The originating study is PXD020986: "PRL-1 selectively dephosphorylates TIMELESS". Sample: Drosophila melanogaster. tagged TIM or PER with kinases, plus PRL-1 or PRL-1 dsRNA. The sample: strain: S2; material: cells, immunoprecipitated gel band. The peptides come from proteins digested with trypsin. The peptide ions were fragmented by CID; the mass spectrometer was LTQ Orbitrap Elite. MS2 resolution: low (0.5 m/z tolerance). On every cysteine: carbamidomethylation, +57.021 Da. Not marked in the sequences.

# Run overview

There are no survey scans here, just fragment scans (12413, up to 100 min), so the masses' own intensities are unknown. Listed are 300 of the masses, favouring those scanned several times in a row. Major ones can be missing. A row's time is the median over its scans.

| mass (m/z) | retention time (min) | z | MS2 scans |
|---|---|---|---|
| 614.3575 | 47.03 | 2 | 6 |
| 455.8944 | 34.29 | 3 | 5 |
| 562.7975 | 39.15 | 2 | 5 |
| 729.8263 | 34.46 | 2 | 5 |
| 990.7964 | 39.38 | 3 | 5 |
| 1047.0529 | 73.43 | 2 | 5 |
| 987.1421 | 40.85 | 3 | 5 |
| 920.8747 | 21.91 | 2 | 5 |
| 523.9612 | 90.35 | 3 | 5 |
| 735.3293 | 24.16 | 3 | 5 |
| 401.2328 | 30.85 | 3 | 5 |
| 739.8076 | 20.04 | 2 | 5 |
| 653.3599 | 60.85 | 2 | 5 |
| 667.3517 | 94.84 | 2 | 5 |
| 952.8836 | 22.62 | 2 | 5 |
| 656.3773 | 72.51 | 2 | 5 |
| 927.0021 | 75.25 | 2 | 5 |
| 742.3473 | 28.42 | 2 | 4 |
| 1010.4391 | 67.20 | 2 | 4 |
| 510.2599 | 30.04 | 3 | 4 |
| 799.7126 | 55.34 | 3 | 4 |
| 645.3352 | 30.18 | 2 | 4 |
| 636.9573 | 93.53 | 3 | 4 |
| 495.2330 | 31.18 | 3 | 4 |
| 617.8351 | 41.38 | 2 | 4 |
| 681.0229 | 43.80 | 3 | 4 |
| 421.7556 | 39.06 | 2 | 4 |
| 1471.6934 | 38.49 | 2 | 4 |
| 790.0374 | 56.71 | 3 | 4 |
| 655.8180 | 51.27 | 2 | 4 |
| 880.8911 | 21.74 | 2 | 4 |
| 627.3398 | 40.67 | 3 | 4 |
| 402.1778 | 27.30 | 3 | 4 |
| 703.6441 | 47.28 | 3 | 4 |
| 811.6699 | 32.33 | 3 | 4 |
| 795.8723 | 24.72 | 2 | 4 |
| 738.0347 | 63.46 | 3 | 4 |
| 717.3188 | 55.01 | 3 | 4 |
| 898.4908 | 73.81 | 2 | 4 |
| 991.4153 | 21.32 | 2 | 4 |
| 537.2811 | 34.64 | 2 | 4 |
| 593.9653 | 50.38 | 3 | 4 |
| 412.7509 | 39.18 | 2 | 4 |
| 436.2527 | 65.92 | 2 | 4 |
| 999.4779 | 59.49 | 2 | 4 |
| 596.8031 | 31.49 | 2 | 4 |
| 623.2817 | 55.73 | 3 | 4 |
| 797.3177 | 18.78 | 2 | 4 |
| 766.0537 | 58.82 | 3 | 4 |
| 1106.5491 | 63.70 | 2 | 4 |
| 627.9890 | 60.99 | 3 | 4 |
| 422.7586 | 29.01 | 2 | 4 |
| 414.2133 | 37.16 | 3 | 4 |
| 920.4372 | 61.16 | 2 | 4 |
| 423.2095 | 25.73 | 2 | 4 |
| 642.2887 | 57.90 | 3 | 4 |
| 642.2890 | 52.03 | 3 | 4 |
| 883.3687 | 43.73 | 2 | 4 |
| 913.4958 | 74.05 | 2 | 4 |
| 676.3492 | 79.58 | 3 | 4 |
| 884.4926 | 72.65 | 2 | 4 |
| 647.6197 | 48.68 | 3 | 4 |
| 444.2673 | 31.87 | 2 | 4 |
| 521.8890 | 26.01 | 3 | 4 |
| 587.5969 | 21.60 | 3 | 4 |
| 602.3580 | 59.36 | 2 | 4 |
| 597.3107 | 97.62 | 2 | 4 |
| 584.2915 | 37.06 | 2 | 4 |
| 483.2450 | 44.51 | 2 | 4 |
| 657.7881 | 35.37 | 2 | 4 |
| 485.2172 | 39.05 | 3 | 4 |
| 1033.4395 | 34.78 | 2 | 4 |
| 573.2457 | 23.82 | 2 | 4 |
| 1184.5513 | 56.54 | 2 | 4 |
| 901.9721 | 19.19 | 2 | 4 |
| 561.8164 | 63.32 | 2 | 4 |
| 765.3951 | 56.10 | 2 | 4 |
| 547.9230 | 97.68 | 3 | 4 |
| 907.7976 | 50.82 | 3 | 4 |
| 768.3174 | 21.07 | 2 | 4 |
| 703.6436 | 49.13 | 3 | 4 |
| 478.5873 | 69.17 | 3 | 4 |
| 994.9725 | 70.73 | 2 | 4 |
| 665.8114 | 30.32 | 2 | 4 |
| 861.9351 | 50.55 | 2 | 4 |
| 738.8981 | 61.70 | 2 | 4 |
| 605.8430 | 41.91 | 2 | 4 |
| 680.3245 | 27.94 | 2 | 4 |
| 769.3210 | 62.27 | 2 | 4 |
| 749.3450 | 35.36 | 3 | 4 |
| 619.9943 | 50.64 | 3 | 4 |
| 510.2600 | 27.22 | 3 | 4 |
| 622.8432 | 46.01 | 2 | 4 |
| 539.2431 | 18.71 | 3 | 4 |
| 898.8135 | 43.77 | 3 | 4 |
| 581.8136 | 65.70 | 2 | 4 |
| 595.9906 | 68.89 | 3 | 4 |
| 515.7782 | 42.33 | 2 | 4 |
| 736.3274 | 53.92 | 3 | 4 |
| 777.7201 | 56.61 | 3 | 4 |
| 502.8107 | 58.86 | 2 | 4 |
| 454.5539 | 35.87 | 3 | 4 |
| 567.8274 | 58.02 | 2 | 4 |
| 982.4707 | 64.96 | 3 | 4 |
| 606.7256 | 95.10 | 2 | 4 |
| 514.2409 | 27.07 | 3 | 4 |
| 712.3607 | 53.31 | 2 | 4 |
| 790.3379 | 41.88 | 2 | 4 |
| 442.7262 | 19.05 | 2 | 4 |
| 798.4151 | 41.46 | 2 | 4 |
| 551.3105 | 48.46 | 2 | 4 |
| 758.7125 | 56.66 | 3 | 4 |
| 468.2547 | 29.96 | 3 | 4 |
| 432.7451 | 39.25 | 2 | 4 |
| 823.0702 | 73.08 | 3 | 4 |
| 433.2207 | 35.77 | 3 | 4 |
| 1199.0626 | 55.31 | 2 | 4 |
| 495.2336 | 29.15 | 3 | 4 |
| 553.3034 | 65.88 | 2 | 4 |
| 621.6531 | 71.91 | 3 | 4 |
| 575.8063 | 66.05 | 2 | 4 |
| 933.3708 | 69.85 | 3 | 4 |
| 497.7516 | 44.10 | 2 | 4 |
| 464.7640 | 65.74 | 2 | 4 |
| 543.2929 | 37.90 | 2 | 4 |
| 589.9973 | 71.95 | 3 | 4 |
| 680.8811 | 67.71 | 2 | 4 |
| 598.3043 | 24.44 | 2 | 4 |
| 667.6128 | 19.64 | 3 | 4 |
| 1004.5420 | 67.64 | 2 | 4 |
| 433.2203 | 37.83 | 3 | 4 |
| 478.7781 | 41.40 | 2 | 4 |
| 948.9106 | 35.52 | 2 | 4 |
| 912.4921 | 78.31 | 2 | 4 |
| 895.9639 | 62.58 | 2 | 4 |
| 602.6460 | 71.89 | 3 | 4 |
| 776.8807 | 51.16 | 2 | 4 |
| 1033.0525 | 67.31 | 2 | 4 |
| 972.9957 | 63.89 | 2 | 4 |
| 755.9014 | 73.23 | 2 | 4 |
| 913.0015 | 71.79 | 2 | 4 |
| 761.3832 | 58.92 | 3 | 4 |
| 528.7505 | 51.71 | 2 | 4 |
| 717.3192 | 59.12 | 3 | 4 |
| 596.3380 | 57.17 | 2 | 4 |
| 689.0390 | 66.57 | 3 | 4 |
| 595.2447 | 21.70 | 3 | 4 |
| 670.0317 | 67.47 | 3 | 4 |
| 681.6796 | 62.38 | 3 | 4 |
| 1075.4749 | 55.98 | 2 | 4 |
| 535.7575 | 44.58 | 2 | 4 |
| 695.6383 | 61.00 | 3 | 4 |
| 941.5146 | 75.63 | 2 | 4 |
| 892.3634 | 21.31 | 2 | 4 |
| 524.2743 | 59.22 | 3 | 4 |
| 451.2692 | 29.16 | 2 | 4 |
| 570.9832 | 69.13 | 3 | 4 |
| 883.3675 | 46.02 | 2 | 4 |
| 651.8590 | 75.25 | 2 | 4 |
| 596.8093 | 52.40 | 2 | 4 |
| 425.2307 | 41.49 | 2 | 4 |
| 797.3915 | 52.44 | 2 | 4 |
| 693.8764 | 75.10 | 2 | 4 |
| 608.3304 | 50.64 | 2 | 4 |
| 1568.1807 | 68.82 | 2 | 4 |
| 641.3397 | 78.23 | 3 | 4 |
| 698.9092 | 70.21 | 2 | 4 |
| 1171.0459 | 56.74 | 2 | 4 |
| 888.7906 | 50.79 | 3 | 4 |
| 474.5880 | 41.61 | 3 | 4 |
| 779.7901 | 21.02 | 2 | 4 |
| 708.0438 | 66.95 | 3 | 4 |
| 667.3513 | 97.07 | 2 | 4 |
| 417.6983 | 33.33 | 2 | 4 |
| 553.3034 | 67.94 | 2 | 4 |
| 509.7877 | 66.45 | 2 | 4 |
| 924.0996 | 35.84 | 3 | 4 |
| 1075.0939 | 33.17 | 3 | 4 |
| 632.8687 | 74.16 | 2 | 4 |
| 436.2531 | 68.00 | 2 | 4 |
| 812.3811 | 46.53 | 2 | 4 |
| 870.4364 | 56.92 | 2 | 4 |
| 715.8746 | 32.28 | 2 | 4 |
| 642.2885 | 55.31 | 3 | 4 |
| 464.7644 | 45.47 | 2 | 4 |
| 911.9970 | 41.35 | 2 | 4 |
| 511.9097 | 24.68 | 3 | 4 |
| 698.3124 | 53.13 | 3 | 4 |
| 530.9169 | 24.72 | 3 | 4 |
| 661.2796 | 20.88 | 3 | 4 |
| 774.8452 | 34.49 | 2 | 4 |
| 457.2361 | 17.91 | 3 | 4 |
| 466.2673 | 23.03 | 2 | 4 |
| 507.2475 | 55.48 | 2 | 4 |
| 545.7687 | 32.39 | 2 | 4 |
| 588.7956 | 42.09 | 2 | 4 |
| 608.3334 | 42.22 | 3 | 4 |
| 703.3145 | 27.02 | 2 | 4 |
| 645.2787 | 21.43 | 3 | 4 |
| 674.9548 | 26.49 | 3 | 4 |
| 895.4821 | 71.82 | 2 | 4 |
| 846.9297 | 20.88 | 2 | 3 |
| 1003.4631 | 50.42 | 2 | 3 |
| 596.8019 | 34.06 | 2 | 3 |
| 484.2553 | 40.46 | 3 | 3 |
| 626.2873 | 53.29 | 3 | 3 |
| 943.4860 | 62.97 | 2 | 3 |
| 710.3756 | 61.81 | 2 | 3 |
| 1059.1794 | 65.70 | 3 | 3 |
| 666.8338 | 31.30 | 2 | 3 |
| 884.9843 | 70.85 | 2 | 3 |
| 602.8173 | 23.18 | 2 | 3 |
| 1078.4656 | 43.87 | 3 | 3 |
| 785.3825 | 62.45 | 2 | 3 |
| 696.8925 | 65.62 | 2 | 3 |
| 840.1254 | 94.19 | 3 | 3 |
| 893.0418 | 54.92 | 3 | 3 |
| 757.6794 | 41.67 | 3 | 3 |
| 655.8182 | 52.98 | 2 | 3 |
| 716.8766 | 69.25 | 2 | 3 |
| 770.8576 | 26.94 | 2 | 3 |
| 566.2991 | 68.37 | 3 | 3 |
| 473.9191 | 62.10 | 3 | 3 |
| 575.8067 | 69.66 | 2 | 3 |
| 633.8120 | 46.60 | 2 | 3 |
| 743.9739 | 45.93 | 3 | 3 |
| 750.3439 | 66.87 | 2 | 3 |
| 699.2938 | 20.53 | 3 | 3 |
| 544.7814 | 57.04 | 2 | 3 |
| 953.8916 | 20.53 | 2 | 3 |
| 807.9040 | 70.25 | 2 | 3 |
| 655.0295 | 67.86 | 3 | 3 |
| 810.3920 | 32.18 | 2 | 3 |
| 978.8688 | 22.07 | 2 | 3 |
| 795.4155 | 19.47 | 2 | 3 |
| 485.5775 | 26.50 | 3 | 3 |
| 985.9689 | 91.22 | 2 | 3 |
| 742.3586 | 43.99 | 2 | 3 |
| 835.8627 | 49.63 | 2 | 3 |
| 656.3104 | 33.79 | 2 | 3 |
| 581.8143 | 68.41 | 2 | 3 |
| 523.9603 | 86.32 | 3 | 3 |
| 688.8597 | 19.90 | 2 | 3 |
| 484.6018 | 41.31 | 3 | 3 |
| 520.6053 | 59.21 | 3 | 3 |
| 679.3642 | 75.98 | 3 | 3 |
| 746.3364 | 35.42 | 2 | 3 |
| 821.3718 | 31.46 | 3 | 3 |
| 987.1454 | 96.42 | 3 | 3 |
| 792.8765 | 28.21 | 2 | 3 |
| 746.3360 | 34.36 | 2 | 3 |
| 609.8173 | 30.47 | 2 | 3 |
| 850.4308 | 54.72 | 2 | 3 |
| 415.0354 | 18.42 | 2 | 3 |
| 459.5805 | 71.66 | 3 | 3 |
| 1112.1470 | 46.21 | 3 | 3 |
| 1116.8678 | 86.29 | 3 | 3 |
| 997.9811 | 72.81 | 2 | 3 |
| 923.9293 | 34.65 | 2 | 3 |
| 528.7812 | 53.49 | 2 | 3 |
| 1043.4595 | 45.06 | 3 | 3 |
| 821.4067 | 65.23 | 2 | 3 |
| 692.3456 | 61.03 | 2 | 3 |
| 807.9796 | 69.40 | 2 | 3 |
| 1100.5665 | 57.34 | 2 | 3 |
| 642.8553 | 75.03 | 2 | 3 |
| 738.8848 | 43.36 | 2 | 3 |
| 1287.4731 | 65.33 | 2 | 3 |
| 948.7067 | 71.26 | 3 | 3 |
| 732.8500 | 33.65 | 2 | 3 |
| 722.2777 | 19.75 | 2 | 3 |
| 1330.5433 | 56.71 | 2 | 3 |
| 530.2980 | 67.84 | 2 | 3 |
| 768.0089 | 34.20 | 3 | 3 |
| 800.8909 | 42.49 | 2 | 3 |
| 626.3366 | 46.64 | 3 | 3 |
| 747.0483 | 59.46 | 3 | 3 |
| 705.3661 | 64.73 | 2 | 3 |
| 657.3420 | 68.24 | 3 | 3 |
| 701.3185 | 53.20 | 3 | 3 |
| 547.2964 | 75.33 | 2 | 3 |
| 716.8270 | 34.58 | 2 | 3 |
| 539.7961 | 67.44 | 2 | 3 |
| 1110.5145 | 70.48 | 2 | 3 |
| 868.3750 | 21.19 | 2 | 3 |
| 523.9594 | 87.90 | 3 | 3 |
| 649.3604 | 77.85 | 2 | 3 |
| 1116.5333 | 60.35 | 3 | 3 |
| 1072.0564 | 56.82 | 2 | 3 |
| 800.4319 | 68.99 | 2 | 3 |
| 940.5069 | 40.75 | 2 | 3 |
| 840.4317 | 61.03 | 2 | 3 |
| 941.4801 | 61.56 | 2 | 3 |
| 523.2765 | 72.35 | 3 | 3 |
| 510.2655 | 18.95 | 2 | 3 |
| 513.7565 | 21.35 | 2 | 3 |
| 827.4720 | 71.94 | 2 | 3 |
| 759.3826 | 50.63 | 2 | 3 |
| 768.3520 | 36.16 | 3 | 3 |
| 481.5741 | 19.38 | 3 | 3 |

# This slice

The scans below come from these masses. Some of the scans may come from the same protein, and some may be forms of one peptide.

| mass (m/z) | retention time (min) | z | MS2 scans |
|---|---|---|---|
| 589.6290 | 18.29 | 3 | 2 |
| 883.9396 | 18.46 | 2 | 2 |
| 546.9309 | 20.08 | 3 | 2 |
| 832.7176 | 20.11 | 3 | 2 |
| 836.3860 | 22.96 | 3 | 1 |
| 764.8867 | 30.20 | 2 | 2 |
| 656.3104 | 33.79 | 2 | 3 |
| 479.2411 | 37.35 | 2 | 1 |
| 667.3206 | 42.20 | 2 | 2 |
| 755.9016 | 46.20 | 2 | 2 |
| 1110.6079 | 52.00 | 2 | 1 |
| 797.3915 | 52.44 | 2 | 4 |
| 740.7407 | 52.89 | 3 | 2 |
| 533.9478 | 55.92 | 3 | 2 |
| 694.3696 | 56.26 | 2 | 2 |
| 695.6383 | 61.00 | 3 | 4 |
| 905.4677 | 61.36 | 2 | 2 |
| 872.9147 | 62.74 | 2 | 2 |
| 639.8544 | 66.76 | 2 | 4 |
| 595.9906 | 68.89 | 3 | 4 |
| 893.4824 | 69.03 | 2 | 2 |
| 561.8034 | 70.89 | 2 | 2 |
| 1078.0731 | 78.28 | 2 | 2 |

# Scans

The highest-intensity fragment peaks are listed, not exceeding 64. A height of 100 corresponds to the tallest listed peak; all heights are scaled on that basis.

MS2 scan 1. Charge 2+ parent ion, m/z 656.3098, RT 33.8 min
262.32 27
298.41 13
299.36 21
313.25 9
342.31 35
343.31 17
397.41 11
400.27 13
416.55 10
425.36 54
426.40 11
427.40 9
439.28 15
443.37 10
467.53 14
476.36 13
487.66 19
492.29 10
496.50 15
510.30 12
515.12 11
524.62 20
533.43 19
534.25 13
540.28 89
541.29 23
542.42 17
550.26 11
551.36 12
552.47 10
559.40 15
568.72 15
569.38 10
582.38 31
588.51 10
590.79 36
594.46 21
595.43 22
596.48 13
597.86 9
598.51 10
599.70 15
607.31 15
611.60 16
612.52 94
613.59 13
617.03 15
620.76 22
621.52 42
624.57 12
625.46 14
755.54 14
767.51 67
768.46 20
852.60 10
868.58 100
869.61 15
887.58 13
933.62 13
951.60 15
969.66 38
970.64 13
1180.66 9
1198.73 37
Peak labels: 262.32 (y2 +SR) | 425.36 (y3 +Y) | 540.28 (y4 +D) | 767.51 (y6 +NL) | 868.58 (y7 +T) | 969.66 (y8 +T) | 1198.73 (y10 +N[+0.9840]N) | 343.31 (b3 +IN[+0.9840]N) | 887.58 (b8) | 951.60 (y8-H2O) | 1180.66 (y10-H2O) | 755.54 (b7-NH3) | 541.29 (y4 isotope) | 768.46 (y6 isotope) | 869.61 (y7 isotope) | 970.64 (y8 isotope)
Ranking:
  IN[+0.9840]NTTNLDYSR (prob. 0.80)
  INN[+0.9840]TTNLDYSR (prob. 0.15)
The peaks do not settle the modification site.
From: Protein argonaute-2 (AGO2, Q9VUQ5)

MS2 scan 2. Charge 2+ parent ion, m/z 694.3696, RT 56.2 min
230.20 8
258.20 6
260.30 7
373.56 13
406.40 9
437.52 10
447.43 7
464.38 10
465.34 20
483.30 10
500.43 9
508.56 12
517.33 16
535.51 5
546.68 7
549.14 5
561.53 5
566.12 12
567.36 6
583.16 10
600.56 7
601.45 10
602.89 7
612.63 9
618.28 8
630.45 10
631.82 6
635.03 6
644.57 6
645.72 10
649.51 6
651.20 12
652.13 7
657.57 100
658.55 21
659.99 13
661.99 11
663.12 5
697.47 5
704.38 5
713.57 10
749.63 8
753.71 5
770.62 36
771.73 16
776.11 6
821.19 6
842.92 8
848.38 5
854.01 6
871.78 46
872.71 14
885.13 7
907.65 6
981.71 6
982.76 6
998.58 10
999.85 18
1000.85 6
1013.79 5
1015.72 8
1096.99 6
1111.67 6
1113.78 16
Peak labels: 260.30 (y2 +LK) | 373.56 (y3 +L) | 600.56 (y5 +NI) | 657.57 (y6 +G) | 770.62 (y7 +I) | 871.78 (y8 +T) | 999.85 (y9 +Q) | 1113.78 (y10 +N) | 517.33 (b4) | 618.28 (b5 +T) | 1015.72 (b9) | 753.71 (y7-NH3) | 981.71 (y9-H2O) | 982.76 (y9-NH3) | 258.20 (b2-NH3) | 601.45 (b5-NH3) | 998.58 (b9-NH3) | 1111.67 (b10-NH3) | 500.43 (y9 2+ or b4-NH3) | 658.55 (y6 isotope) | 771.73 (y7 isotope) | 872.71 (y8 isotope) | 1000.85 (y9 isotope)
Ranking:
  CNNQTIGNILLK (prob. 0.99)
From: Protein argonaute-2 (AGO2, Q9VUQ5)

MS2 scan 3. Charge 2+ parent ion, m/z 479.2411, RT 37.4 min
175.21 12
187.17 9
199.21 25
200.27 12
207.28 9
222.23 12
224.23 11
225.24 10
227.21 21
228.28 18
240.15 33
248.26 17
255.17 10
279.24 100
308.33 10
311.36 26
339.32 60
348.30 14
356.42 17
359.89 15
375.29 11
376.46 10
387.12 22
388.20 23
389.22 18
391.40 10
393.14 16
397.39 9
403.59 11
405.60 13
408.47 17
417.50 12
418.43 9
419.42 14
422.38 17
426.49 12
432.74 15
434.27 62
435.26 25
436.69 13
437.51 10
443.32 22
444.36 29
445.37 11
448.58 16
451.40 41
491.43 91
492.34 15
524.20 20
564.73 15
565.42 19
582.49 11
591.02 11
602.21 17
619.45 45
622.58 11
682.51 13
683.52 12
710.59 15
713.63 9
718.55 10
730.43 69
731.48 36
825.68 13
Peak labels: 248.26 (y2 +TK) | 434.27 (y3 +W) | 491.43 (y4 +G) | 619.45 (y5 +Q) | 718.55 (y6 +V) | 359.89 (y6 2+) | 240.15 (b2 +[-17.0265]-QQ) | 339.32 (b3 +V) | 524.20 (b5 +QG) | 222.23 (b2-H2O) | 311.36 (a3) | 435.26 (y3 isotope) | 492.34 (y4 isotope)
Ranking:
  [-17.0265]-QQVQGWTK (prob. 0.98)
From: Protein argonaute-2 (AGO2, Q9VUQ5)

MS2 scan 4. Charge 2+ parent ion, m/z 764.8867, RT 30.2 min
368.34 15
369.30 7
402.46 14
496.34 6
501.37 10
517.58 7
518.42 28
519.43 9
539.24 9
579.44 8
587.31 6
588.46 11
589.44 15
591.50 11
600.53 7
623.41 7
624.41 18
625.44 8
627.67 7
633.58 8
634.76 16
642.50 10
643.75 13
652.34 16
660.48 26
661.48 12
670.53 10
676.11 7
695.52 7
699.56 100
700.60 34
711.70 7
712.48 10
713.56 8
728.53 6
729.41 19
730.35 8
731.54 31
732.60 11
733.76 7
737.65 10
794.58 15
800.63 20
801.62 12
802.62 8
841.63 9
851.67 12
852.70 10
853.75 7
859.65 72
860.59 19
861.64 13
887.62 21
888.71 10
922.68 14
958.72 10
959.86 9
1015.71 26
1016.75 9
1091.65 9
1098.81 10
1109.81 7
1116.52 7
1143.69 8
Peak labels: 402.46 (y3 +QVR) | 501.37 (y4 +V) | 699.56 (y6 +PT) | 800.63 (y7 +T) | 887.62 (y8 +S) | 1015.71 (y9 +Q) | 1143.69 (y10 +Q) | 642.50 (b5) | 729.41 (b6 +S) | 368.34 (b3-H2O) | 496.34 (b4-H2O) | 624.41 (b5-H2O) | 712.48 (b6-NH3) | 700.60 (y6 isotope) | 730.35 (b6 isotope) | 801.62 (y7 isotope) | 888.71 (y8 isotope) | 1016.75 (y9 isotope)
Ranking:
  EQQQQSTPTVQVR (prob. 0.99)
From: Twenty-four, isoform B (tyf, Q9W4M7)

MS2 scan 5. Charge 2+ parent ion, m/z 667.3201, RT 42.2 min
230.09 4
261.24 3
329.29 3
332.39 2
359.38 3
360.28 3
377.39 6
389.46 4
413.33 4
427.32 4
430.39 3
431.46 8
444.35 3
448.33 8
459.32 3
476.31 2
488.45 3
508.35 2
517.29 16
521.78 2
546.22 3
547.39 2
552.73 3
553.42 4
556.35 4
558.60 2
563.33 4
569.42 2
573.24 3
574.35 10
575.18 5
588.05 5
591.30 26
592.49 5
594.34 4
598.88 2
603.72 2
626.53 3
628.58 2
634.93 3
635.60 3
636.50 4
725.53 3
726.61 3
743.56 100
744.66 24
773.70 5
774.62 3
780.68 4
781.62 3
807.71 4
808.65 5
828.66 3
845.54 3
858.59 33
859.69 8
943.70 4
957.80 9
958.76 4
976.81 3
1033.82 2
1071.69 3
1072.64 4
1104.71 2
Peak labels: 389.46 (y3 +VDR) | 488.45 (y4 +V) | 743.56 (y7 +PGT) | 858.59 (y8 +D) | 957.80 (y9 +V) | 1072.64 (y10 +N[+0.9840]) | 377.39 (b3 +FNN[+0.9840]) | 476.31 (b4 +V) | 591.30 (b5 +D) | 628.58 (y6-H2O) | 725.53 (y7-H2O) | 359.38 (b3-H2O) | 459.32 (b4-NH3) | 574.35 (b5-NH3) | 448.33 (a4) | 563.33 (a5) | 575.18 (b5-NH3 isotope) | 592.49 (b5 isotope) | 744.66 (y7 isotope) | 859.69 (y8 isotope) | 958.76 (y9 isotope)
Ranking:
  FNN[+0.9840]VDPGTVVDR (prob. 0.65)
  FN[+0.9840]NVDPGTVVDR (prob. 0.35)
The peaks do not settle the modification site.
From: Protein argonaute-2 (AGO2, Q9VUQ5)

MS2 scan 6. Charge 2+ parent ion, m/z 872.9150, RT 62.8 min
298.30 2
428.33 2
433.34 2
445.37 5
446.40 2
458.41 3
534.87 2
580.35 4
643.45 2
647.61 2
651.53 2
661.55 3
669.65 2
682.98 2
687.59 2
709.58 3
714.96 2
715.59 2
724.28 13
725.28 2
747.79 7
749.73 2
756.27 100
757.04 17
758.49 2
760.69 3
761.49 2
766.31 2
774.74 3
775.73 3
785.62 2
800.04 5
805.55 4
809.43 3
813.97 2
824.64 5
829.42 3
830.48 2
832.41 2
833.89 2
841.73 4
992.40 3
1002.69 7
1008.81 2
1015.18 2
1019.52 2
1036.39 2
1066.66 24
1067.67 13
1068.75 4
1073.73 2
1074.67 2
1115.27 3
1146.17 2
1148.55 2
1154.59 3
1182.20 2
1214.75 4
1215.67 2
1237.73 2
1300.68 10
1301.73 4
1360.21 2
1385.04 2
Peak labels: 580.35 (y4) | 709.58 (y5 +E) | 1066.66 (y8 +PM[+15.9949]I) | 1300.68 (y10 +SM[+15.9949]) | 756.27 (y12 2+ +PI) | 829.42 (y13 2+ +F) | 445.37 (b4) | 805.55 (y6-NH3) | 758.49 (b7-H2O) | 1019.52 (b9-NH3) | 446.40 (b4 isotope) | 1067.67 (y8 isotope) | 1301.73 (y10 isotope)
Ranking:
  SFPISM[+15.9949]PM[+15.9949]IEYLER (prob. 0.90)
From: Protein argonaute-2 (AGO2, Q9VUQ5)

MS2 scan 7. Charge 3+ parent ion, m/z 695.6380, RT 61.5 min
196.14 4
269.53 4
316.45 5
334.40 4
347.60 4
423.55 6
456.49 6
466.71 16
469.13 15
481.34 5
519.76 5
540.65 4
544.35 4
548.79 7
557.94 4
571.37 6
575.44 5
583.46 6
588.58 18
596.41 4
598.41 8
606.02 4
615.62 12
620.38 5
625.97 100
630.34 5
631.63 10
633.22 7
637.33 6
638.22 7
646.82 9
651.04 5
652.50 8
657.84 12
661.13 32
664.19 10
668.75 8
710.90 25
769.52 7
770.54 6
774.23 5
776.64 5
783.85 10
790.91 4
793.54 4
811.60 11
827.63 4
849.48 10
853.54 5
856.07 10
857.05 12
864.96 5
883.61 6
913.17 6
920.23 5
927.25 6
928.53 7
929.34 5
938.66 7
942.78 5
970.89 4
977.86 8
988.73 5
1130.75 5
Peak labels: nothing assigned
Ranking: not identified

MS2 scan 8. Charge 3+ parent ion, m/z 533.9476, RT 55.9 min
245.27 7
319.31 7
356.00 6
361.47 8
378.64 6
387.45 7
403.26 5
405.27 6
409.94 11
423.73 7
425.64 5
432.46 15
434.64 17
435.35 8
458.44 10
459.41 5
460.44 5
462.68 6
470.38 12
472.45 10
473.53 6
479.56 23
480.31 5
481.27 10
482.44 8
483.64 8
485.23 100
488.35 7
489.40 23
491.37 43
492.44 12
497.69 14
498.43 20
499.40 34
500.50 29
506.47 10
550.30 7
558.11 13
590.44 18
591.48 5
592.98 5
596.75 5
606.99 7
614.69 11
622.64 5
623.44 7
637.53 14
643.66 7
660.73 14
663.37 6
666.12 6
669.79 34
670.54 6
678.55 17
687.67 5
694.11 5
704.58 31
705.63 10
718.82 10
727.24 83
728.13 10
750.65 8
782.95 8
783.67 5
Peak labels: 491.37 (y5) | 590.44 (y6 +V) | 704.58 (y7 +N) | 489.40 (y9 2+ +CL) | 558.11 (y10 2+ +H) | 614.69 (y11 2+ +L) | 678.55 (y12 2+ +Q) | 727.24 (y13 2+ +P) | 485.23 (y13 3+) | 245.27 (b2 +FP) | 623.44 (b5 +QLH) | 492.44 (y5 isotope) | 591.48 (y6 isotope) | 705.63 (y7 isotope)
Ranking:
  FPQLHCLNVGSSIK (prob. 0.99)
From: Protein argonaute-2 (AGO2, Q9VUQ5)

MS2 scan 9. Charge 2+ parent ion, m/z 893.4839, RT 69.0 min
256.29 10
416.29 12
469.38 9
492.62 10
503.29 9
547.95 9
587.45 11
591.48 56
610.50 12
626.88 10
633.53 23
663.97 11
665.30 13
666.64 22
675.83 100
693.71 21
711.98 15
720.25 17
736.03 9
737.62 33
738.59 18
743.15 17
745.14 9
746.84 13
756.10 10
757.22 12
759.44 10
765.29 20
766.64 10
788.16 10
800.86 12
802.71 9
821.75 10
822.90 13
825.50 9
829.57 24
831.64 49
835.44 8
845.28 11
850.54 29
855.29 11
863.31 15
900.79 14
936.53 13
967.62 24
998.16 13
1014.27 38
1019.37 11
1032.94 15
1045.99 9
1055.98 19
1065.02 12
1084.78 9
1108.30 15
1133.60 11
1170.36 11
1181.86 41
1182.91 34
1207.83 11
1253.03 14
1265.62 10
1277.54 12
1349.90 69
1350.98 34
Peak labels: 416.29 (y4) | 666.64 (y6 +HL) | 737.62 (y7 +A) | 850.54 (y8 +L) | 1084.78 (y10 +AY) | 1181.86 (y11 +P) | 591.48 (y11 2+) | 1253.03 (y12 +A) | 1349.90 (y13 +P) | 675.83 (y13 2+) | 757.22 (y14 2+ +Y) | 800.86 (y15 2+ +S) | 936.53 (b9) | 256.29 (b3-H2O) | 587.45 (b6-H2O) | 738.59 (y7 isotope) | 1182.91 (y11 isotope) | 1350.98 (y13 isotope)
Ranking:
  SVSYPAPAYLAHLVAAR (prob. 0.99)
From: Protein argonaute-2 (AGO2, Q9VUQ5)

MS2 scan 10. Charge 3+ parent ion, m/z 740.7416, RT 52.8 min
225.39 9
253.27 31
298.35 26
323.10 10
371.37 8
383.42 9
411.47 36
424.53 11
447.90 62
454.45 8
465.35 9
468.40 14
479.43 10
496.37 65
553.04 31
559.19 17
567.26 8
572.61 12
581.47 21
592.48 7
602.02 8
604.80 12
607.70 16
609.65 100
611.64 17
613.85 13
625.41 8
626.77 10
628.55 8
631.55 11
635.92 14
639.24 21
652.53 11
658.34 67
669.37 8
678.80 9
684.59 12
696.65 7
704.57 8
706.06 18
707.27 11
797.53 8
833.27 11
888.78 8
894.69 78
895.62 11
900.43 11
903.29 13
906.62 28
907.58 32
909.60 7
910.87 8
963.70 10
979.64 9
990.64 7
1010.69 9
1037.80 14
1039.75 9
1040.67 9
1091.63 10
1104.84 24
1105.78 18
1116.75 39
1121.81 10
Peak labels: 572.61 (y6) | 797.53 (y8 +PQ) | 894.69 (y9 +P) | 447.90 (y9 2+) | 1104.84 (y11 +PL) | 553.04 (y11 2+) | 609.65 (y12 2+ +L) | 658.34 (y13 2+ +P) | 906.62 (b9) | 1116.75 (b11 +PL) | 559.19 (b11 2+) | 607.70 (b12 2+ +P) | 1037.80 (b21 2+) | 990.64 (y10-NH3) | 684.59 (y14-H2O 2+) | 895.62 (y9 isotope) | 1105.78 (y11 isotope)
Ranking:
  GPPQQQQAAPLPLPPQPAGSIK (prob. 0.90)
From: Protein argonaute-2 (AGO2, Q9VUQ5)

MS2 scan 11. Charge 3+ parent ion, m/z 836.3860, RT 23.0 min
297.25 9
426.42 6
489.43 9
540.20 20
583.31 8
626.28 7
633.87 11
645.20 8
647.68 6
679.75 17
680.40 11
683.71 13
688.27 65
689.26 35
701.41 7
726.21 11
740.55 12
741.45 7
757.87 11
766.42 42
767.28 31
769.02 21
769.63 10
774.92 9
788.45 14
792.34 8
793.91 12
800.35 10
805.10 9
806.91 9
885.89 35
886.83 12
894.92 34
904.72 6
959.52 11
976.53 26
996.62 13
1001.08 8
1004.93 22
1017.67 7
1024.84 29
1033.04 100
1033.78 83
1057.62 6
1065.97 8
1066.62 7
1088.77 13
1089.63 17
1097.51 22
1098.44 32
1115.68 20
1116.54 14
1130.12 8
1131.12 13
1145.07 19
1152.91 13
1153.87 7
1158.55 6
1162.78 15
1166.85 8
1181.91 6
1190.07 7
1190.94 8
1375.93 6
Peak labels: 489.43 (y4) | 626.28 (y5 +H) | 740.55 (y7 +GG) | 996.62 (y9 +QQ) | 688.27 (y13 2+) | 766.42 (y14 2+ +R) | 894.92 (y16 2+ +QQ) | 1004.93 (y18 2+ +GY) | 1033.04 (y19 2+ +G) | 1097.51 (y20 2+ +E) | 774.92 (y21 3+ +Q) | 1190.07 (y22 2+ +G) | 793.91 (y22 3+) | 297.25 (b3-NH3) | 540.20 (b6-NH3) | 959.52 (b9-NH3) | 1001.08 (b19-H2O 2+) | 741.45 (y7 isotope)
Ranking:
  QGQEGGYQQRPPGQQQGGHEQGR (prob. 0.99)
From: Protein argonaute-2 (AGO2, Q9VUQ5)

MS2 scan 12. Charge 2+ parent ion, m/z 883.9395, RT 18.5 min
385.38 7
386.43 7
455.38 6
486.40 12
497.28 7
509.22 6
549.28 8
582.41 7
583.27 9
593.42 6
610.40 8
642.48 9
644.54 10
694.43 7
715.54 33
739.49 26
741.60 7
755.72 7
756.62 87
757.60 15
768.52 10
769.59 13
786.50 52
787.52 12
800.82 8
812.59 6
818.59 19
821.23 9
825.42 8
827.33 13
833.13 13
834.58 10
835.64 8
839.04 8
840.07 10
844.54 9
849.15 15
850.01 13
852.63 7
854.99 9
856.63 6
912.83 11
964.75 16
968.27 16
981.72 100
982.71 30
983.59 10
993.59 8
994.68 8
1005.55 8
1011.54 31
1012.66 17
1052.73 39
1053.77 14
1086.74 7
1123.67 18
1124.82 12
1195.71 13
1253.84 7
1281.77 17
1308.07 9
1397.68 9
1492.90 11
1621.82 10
Peak labels: 756.62 (y6) | 981.72 (y8 +PQ) | 1052.73 (y9 +A) | 1123.67 (y10 +A) | 1281.77 (y12 +SA) | 486.40 (b5) | 644.54 (b7 +SA) | 715.54 (b8 +A) | 786.50 (b9 +A) | 1011.54 (b11 +PQ) | 1492.90 (b15) | 385.38 (y3-H2O) | 386.43 (y3-NH3) | 642.48 (y5-NH3) | 739.49 (y6-NH3) | 1621.82 (y16-NH3) | 768.52 (b9-H2O) | 769.59 (b9-NH3) | 993.59 (b11-H2O) | 757.60 (y6 isotope) | 787.52 (b9 isotope) | 982.71 (y8 isotope) | 1012.66 (b11 isotope) | 1053.77 (y9 isotope) | 1124.82 (y10 isotope)
Ranking:
  KGGQDSAAAPQPQQQQK (prob. 0.90)
From: Protein argonaute-2 (AGO2, Q9VUQ5)

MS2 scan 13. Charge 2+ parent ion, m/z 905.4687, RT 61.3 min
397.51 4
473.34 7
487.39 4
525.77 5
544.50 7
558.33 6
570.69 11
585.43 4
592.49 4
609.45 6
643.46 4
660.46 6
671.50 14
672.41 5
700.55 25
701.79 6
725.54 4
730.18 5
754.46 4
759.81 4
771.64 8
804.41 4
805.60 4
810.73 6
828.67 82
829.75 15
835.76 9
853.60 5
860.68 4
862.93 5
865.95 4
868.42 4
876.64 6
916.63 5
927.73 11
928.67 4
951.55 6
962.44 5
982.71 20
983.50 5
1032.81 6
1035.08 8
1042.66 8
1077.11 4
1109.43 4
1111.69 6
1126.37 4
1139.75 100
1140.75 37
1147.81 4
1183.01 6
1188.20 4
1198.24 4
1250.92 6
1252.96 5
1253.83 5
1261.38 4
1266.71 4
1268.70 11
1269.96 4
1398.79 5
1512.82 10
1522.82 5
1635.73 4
Peak labels: 473.34 (y4) | 544.50 (y5 +A) | 700.55 (y7 +GV) | 771.64 (y8 +A) | 828.67 (y9 +G) | 927.73 (y10 +V) | 1042.66 (y11 +D) | 1139.75 (y12 +P) | 570.69 (y12 2+) | 1268.70 (y13 +E) | 1512.82 (y15 +DE) | 671.50 (b6) | 982.71 (b9 +PDV) | 1266.71 (b13) | 1522.82 (b16 +ANA) | 672.41 (b6 isotope) | 829.75 (y9 isotope) | 928.67 (y10 isotope) | 1140.75 (y12 isotope)
Ranking:
  AILDEEPDVGAGVANALR (prob. 0.99)
From: LD23187p (Dmel\CG6686, Q95TU2)

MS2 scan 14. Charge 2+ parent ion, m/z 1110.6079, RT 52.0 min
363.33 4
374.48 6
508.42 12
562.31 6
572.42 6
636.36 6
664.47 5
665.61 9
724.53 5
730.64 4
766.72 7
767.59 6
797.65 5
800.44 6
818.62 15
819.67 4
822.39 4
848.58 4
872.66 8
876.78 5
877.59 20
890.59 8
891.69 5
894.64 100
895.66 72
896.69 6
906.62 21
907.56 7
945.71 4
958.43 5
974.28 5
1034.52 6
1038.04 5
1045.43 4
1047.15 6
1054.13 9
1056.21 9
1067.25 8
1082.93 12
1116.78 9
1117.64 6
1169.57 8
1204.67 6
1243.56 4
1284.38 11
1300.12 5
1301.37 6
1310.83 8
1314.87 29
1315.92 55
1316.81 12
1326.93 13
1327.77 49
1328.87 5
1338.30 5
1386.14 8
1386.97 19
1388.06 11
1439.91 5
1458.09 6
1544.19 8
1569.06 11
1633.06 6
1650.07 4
The same neutral mass as scan 10, at another charge. Shared peaks include that scan's b9, b11, y6, y8 and y9.
Peak labels: 572.42 (y6) | 797.65 (y8 +PQ) | 894.64 (y9 +P) | 1314.87 (y13) | 508.42 (b5) | 636.36 (b6 +Q) | 906.62 (b9 +QAA) | 1116.78 (b11 +PL) | 1326.93 (b13 +PL) | 877.59 (y9-NH3) | 1439.91 (y15-NH3) | 363.33 (b4-NH3) | 818.62 (b8-NH3) | 819.67 (b8-NH3 isotope) | 895.66 (y9 isotope) | 907.56 (b9 isotope) | 1117.64 (b11 isotope)
Ranking:
  GPPQQQQAAPLPLPPQPAGSIK (prob. 0.90)
From: Protein argonaute-2 (AGO2, Q9VUQ5)

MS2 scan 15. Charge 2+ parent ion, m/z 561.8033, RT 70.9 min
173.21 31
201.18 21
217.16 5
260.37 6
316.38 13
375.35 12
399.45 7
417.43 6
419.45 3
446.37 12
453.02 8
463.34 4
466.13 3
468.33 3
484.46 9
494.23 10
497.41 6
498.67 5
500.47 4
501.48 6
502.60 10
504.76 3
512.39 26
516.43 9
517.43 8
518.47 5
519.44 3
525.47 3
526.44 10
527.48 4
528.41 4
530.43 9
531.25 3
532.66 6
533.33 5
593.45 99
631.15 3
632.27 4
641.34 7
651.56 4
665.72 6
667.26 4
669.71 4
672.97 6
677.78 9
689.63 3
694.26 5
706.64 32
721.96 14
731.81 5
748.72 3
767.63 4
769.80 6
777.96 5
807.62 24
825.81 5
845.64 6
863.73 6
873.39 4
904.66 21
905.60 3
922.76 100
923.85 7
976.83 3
Peak labels: 260.37 (y2 +LK) | 375.35 (y3 +D) | 446.37 (y4 +A) | 593.45 (y5 +F) | 706.64 (y6 +I) | 807.62 (y7 +T) | 922.76 (y8 +D) | 201.18 (b2 +SL) | 316.38 (b3 +D) | 417.43 (b4 +T) | 530.43 (b5 +I) | 748.72 (b7 +FA) | 863.73 (b8 +D) | 976.83 (b9 +L) | 904.66 (y8-H2O) | 453.02 (y8-H2O 2+) | 399.45 (b4-H2O) | 512.39 (b5-H2O) | 845.64 (b8-H2O) | 173.21 (a2) | 531.25 (b5 isotope) | 923.85 (y8 isotope)
Ranking:
  SLDTIFADLK (prob. 0.99)
From: Protein argonaute-2 (AGO2, Q9VUQ5)

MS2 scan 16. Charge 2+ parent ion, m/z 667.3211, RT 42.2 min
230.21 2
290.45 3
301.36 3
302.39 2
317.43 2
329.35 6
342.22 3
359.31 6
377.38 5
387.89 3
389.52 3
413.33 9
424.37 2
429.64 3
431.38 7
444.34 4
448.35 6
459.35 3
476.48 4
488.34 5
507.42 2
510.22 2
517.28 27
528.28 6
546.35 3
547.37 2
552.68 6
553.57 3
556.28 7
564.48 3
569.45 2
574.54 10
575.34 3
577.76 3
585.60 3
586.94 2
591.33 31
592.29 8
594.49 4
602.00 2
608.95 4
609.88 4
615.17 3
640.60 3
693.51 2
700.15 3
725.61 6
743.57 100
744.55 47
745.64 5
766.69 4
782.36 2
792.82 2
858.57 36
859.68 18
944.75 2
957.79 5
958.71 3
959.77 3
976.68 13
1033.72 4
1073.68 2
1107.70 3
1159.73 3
Peak labels: 290.45 (y2 +DR) | 389.52 (y3 +V) | 488.34 (y4 +V) | 743.57 (y7 +PGT) | 858.57 (y8 +D) | 957.79 (y9 +V) | 377.38 (b3 +FN[+0.9840]N) | 476.48 (b4 +V) | 591.33 (b5 +D) | 1159.73 (b11) | 725.61 (y7-H2O) | 359.31 (b3-H2O) | 459.35 (b4-NH3) | 574.54 (b5-NH3) | 448.35 (a4) | 592.29 (b5 isotope) | 744.55 (y7 isotope) | 859.68 (y8 isotope) | 958.71 (y9 isotope)
Ranking:
  FN[+0.9840]NVDPGTVVDR (prob. 0.65)
  FNN[+0.9840]VDPGTVVDR (prob. 0.30)
The peaks do not settle the modification site.
From: Protein argonaute-2 (AGO2, Q9VUQ5)

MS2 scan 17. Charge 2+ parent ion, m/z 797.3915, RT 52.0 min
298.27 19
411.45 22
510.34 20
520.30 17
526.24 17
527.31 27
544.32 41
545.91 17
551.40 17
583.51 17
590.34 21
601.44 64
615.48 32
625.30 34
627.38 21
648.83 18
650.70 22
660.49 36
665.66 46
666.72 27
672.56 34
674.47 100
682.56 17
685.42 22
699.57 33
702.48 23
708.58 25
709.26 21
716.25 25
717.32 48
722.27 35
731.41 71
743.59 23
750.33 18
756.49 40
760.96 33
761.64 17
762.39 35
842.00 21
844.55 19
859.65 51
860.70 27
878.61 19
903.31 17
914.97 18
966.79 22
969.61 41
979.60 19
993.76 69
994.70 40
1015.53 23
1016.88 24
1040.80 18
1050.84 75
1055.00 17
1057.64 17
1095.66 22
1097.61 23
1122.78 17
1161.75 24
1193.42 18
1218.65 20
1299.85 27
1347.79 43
Peak labels: nothing assigned
Ranking: no reliable match

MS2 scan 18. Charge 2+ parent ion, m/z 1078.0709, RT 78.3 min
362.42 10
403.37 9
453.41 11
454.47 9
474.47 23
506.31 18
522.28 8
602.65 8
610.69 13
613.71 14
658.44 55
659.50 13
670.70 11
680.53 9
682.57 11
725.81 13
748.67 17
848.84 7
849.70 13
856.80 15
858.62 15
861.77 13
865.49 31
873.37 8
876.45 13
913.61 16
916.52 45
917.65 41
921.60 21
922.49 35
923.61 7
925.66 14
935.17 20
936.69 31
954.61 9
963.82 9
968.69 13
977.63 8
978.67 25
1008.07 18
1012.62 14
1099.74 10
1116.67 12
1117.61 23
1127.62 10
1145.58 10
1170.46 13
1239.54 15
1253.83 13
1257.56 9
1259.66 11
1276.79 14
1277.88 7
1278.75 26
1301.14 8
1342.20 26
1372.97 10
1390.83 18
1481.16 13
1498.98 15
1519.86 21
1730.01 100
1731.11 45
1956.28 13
Peak labels: 658.44 (y6) | 916.52 (y8 +EE) | 1116.67 (y10 +SI) | 1276.79 (y11 +C) | 921.60 (y16 2+) | 1239.54 (b11) | 1012.62 (y9-NH3) | 1259.66 (y11-NH3) | 506.31 (b5-H2O) | 748.67 (b7-H2O) | 861.77 (b8-H2O) | 659.50 (y6 isotope) | 1277.88 (y11 isotope)
Ranking:
  SILLPIELCSIEEGQALNR (prob. 0.90)
From: Protein argonaute-2 (AGO2, Q9VUQ5)

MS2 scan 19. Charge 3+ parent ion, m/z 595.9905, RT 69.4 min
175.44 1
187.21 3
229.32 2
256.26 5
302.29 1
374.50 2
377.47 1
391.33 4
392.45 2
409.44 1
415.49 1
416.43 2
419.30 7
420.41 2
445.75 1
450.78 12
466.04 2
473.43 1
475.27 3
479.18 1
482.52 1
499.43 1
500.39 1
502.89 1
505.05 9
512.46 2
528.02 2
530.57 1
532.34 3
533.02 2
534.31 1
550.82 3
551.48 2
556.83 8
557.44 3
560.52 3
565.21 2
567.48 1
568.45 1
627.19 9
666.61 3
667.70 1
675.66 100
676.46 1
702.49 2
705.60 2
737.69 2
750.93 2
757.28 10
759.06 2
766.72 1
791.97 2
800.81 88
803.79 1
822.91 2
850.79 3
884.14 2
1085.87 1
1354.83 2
Same neutral mass as scan 9, in a different charge state and at about the same time. The peaks in common include scan 9's y6, y8, y13 2+, y14 2+ and y15 2+.
Peak labels: 666.61 (y6) | 850.79 (y8 +LA) | 627.19 (y12 2+) | 675.66 (y13 2+ +P) | 450.78 (y13 3+) | 757.28 (y14 2+ +Y) | 505.05 (y14 3+) | 800.81 (y15 2+ +S) | 187.21 (b2 +SV) | 702.49 (b7) | 512.46 (y5-NH3) | 256.26 (b3-H2O) | 419.30 (b4-H2O) | 420.41 (b4-H2O isotope) | 667.70 (y6 isotope)
Ranking:
  SVSYPAPAYLAHLVAAR (prob. 0.99)
From: Protein argonaute-2 (AGO2, Q9VUQ5)

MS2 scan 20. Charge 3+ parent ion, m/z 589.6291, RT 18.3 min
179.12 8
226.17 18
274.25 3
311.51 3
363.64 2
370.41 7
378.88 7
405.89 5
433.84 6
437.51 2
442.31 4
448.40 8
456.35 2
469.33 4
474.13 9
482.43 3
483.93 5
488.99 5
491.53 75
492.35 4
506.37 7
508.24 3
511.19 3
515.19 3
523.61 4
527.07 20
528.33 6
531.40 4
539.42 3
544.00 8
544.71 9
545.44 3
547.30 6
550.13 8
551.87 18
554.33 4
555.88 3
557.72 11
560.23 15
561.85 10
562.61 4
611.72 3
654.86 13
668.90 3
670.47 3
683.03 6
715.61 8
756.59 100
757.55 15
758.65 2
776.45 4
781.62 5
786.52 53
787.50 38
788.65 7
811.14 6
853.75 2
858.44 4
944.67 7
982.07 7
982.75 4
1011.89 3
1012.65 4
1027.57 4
Same neutral mass as scan 12, in a different charge state and at about the same time. Recurring here: scan 12's b8, b9 and y6.
Peak labels: 531.40 (y4) | 756.59 (y6 +PQ) | 491.53 (y8 2+ +PQ) | 527.07 (y9 2+ +A) | 715.61 (b8) | 786.52 (b9 +A) | 506.37 (b11 2+ +PQ) | 683.03 (b14 2+ +PQQ) | 226.17 (b3-NH3) | 469.33 (b5-NH3) | 757.55 (y6 isotope)
Ranking:
  KGGQDSAAAPQPQQQQK (prob. 0.99)
From: Protein argonaute-2 (AGO2, Q9VUQ5)

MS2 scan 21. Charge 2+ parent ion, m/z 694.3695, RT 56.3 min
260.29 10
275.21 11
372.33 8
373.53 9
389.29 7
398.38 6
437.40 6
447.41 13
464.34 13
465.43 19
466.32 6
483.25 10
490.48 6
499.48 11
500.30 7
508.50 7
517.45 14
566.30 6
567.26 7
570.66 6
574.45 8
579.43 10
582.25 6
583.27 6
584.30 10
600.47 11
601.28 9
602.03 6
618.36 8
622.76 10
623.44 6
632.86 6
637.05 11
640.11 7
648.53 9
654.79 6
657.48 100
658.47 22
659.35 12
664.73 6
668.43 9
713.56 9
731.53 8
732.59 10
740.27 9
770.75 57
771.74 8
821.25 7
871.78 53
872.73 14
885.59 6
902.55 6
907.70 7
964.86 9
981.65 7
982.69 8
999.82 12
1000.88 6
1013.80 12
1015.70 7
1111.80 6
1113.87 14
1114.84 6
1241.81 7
The same precursor as scan 2 and at about the same time. Shared peaks include that scan's b9, y2, y3, y6, y7, y8, y9 and y10.
Peak labels: 260.29 (y2 +LK) | 373.53 (y3 +L) | 657.48 (y6 +GNI) | 770.75 (y7 +I) | 871.78 (y8 +T) | 999.82 (y9 +Q) | 1113.87 (y10 +N) | 275.21 (b2 +CN) | 389.29 (b3 +N) | 517.45 (b4 +Q) | 618.36 (b5 +T) | 731.53 (b6 +I) | 902.55 (b8 +GN) | 1015.70 (b9 +I) | 1241.81 (b11 +LL) | 981.65 (y9-H2O) | 982.69 (y9-NH3) | 372.33 (b3-NH3) | 499.48 (b4-H2O) | 713.56 (b6-H2O) | 885.59 (b8-NH3) | 1111.80 (b10-NH3) | 600.47 (y5 or b5-H2O) | 658.47 (y6 isotope) | 771.74 (y7 isotope) | 872.73 (y8 isotope) | 1000.88 (y9 isotope) | 1114.84 (y10 isotope)
Ranking:
  CNNQTIGNILLK (prob. 0.99)
From: Protein argonaute-2 (AGO2, Q9VUQ5)

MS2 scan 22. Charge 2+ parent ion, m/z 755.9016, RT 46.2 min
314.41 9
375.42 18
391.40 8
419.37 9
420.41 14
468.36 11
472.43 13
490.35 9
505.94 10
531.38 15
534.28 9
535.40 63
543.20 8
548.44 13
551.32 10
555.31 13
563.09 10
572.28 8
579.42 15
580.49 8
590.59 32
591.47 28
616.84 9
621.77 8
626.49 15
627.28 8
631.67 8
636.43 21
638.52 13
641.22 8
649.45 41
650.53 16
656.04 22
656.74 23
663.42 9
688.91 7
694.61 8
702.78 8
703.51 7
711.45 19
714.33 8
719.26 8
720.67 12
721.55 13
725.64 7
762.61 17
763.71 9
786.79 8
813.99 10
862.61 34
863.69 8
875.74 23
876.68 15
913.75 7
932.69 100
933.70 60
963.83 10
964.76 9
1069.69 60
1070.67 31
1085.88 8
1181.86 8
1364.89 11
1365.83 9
Peak labels: 420.41 (y3 +CIK) | 548.44 (y4 +Q) | 649.45 (y5 +T) | 762.61 (y6 +L) | 875.74 (y7 +I) | 932.69 (y8 +G) | 1069.69 (y9 +H) | 535.40 (y9 2+) | 656.04 (y11 2+ +LQ) | 720.67 (y12 2+ +E) | 314.41 (b3 +AEL) | 579.42 (b5 +QH) | 636.43 (b6 +G) | 375.42 (b7 2+ +I) | 862.61 (b8 +L) | 626.49 (b11 2+ +TQC) | 1364.89 (b12 +I) | 531.38 (y4-NH3) | 590.59 (y10-H2O 2+) | 551.32 (a5) | 721.55 (a7) | 650.53 (y5 isotope) | 763.71 (y6 isotope) | 863.69 (b8 isotope) | 876.68 (y7 isotope) | 933.70 (y8 isotope) | 1070.67 (y9 isotope) | 1365.83 (b12 isotope)
Ranking:
  AELQHGILTQCIK (prob. 0.99)
From: Protein argonaute-2 (AGO2, Q9VUQ5)

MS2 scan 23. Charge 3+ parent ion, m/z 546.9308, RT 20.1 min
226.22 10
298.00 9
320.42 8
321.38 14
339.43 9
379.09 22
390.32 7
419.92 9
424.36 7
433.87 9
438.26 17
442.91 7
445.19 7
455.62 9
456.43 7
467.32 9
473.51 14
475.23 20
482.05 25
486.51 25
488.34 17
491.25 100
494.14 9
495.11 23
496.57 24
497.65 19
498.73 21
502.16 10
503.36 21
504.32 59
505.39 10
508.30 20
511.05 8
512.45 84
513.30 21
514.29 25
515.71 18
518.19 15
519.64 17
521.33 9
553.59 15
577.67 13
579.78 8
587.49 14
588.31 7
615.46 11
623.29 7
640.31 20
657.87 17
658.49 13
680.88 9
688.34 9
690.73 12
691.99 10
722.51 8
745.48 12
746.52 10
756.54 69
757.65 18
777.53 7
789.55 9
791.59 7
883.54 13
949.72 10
Peak labels: 491.25 (y8 2+) | 791.59 (y15 2+) | 515.71 (b6) | 657.87 (b8 +AA) | 320.42 (b8-H2O 2+)
Ranking:
  GGQDSAAAPQPQQQQK (prob. 0.90)
From: Protein argonaute-2 (AGO2, Q9VUQ5)

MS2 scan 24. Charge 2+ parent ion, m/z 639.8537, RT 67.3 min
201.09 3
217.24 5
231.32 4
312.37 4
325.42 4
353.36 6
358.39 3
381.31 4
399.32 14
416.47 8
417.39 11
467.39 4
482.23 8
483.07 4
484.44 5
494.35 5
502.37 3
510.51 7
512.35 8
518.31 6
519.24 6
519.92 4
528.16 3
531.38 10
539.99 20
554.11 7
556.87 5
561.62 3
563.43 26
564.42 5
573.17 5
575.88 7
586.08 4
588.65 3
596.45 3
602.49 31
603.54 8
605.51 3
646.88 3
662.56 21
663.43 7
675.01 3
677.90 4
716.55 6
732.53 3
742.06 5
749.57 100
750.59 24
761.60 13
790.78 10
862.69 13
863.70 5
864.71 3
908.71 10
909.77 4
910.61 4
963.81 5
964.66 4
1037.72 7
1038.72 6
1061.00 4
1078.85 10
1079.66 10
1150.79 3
Relative to scan 15, this peptide measures about 156.10 Da heavier. Shared peaks include scan 15's b4. Moved by the same mass: scan 15's y2 to 416.47 (y3 here), y3 to 531.38 (y4 here), y4 to 602.49 (y5 here), y5 to 749.57 (y6 here), y6 to 862.69 (y7 here).
Peak labels: 416.47 (y3 +LKR) | 531.38 (y4 +D) | 602.49 (y5 +A) | 749.57 (y6 +F) | 862.69 (y7 +I) | 963.81 (y8 +T) | 1078.85 (y9 +D) | 539.99 (y9 2+) | 596.45 (y10 2+ +L) | 417.39 (b4) | 732.53 (y6-NH3) | 399.32 (b4-H2O) | 512.35 (b5-H2O) | 603.54 (y5 isotope) | 750.59 (y6 isotope) | 964.66 (y8 isotope)
Ranking:
  SLDTIFADLKR (prob. 0.99)
From: Protein argonaute-2 (AGO2, Q9VUQ5)

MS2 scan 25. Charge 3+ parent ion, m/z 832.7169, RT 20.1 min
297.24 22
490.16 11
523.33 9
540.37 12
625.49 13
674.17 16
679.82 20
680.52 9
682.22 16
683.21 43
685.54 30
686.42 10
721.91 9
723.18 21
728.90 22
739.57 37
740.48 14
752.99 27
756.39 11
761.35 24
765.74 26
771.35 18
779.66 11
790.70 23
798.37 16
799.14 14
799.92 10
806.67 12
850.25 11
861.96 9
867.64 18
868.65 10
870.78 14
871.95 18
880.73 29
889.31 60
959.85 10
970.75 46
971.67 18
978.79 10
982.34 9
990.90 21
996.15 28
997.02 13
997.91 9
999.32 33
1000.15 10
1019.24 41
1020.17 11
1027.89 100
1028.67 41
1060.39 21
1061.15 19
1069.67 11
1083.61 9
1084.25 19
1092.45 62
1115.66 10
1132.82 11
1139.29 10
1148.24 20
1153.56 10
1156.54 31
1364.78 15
Peak labels: 682.22 (y6) | 739.57 (y7 +G) | 867.64 (y8 +Q) | 1364.78 (y13) | 683.21 (y13 2+) | 761.35 (y14 2+ +R) | 889.31 (y16 2+ +QQ) | 970.75 (y17 2+ +Y) | 999.32 (y18 2+ +G) | 1027.89 (y19 2+ +G) | 685.54 (y19 3+) | 1092.45 (y20 2+ +E) | 771.35 (y21 3+ +Q) | 996.15 (b19-H2O 2+) | 625.49 (y5 or y12-H2O 2+) | 740.48 (y7 isotope) | 868.65 (y8 isotope)
Ranking:
  QGQEGGYQQRPSGQQQGGHQQGR (prob. 0.99)
From: Protein argonaute-2 (AGO2, Q9VUQ5)

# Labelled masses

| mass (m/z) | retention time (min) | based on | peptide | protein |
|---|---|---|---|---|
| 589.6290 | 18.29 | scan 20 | KGGQDSAAAPQPQQQQK | AGO2 |
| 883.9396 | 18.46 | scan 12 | KGGQDSAAAPQPQQQQK | AGO2 |
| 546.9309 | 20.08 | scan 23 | GGQDSAAAPQPQQQQK | AGO2 |
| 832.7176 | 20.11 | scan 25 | QGQEGGYQQRPSGQQQGGHQQGR | AGO2 |
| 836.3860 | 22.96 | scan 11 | QGQEGGYQQRPPGQQQGGHEQGR | AGO2 |
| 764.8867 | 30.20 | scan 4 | EQQQQSTPTVQVR | tyf |
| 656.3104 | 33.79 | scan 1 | IN[+0.9840]NTTNLDYSR (site uncertain) | AGO2 |
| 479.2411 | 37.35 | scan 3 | [-17.0265]-QQVQGWTK | AGO2 |
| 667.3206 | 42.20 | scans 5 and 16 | FN[+0.9840]NVDPGTVVDR (site uncertain) | AGO2 |
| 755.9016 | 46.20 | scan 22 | AELQHGILTQCIK | AGO2 |
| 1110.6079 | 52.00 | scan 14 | GPPQQQQAAPLPLPPQPAGSIK | AGO2 |
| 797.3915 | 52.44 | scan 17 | unassigned | - |
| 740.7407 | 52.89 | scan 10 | GPPQQQQAAPLPLPPQPAGSIK | AGO2 |
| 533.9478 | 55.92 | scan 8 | FPQLHCLNVGSSIK | AGO2 |
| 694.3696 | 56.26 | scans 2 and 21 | CNNQTIGNILLK | AGO2 |
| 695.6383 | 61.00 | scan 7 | unassigned | - |
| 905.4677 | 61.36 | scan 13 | AILDEEPDVGAGVANALR | LD23187p (Q95TU2) |
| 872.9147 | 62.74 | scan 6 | SFPISM[+15.9949]PM[+15.9949]IEYLER | AGO2 |
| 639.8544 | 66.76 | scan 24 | SLDTIFADLKR | AGO2 |
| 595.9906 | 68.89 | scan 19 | SVSYPAPAYLAHLVAAR | AGO2 |
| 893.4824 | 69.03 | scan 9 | SVSYPAPAYLAHLVAAR | AGO2 |
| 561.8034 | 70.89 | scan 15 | SLDTIFADLK | AGO2 |
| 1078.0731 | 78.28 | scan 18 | SILLPIELCSIEEGQALNR | AGO2 |

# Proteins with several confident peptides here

- Scans 1, 2, 3, 5, 6, 8, 9, 10, 11, 12, 14, 15, 16, 18, 19, 20, 21, 22, 23, 24 and 25: 16 peptides of Protein argonaute-2 (AGO2, Q9VUQ5). These scans cover residues 9-25, 108-115, 173-195, 265-287, 385-406, 597-610, 617-627, 691-723, 870-880, 904-916, 924-935, 1093-1104 and 1162-1178 of its 1214 residues.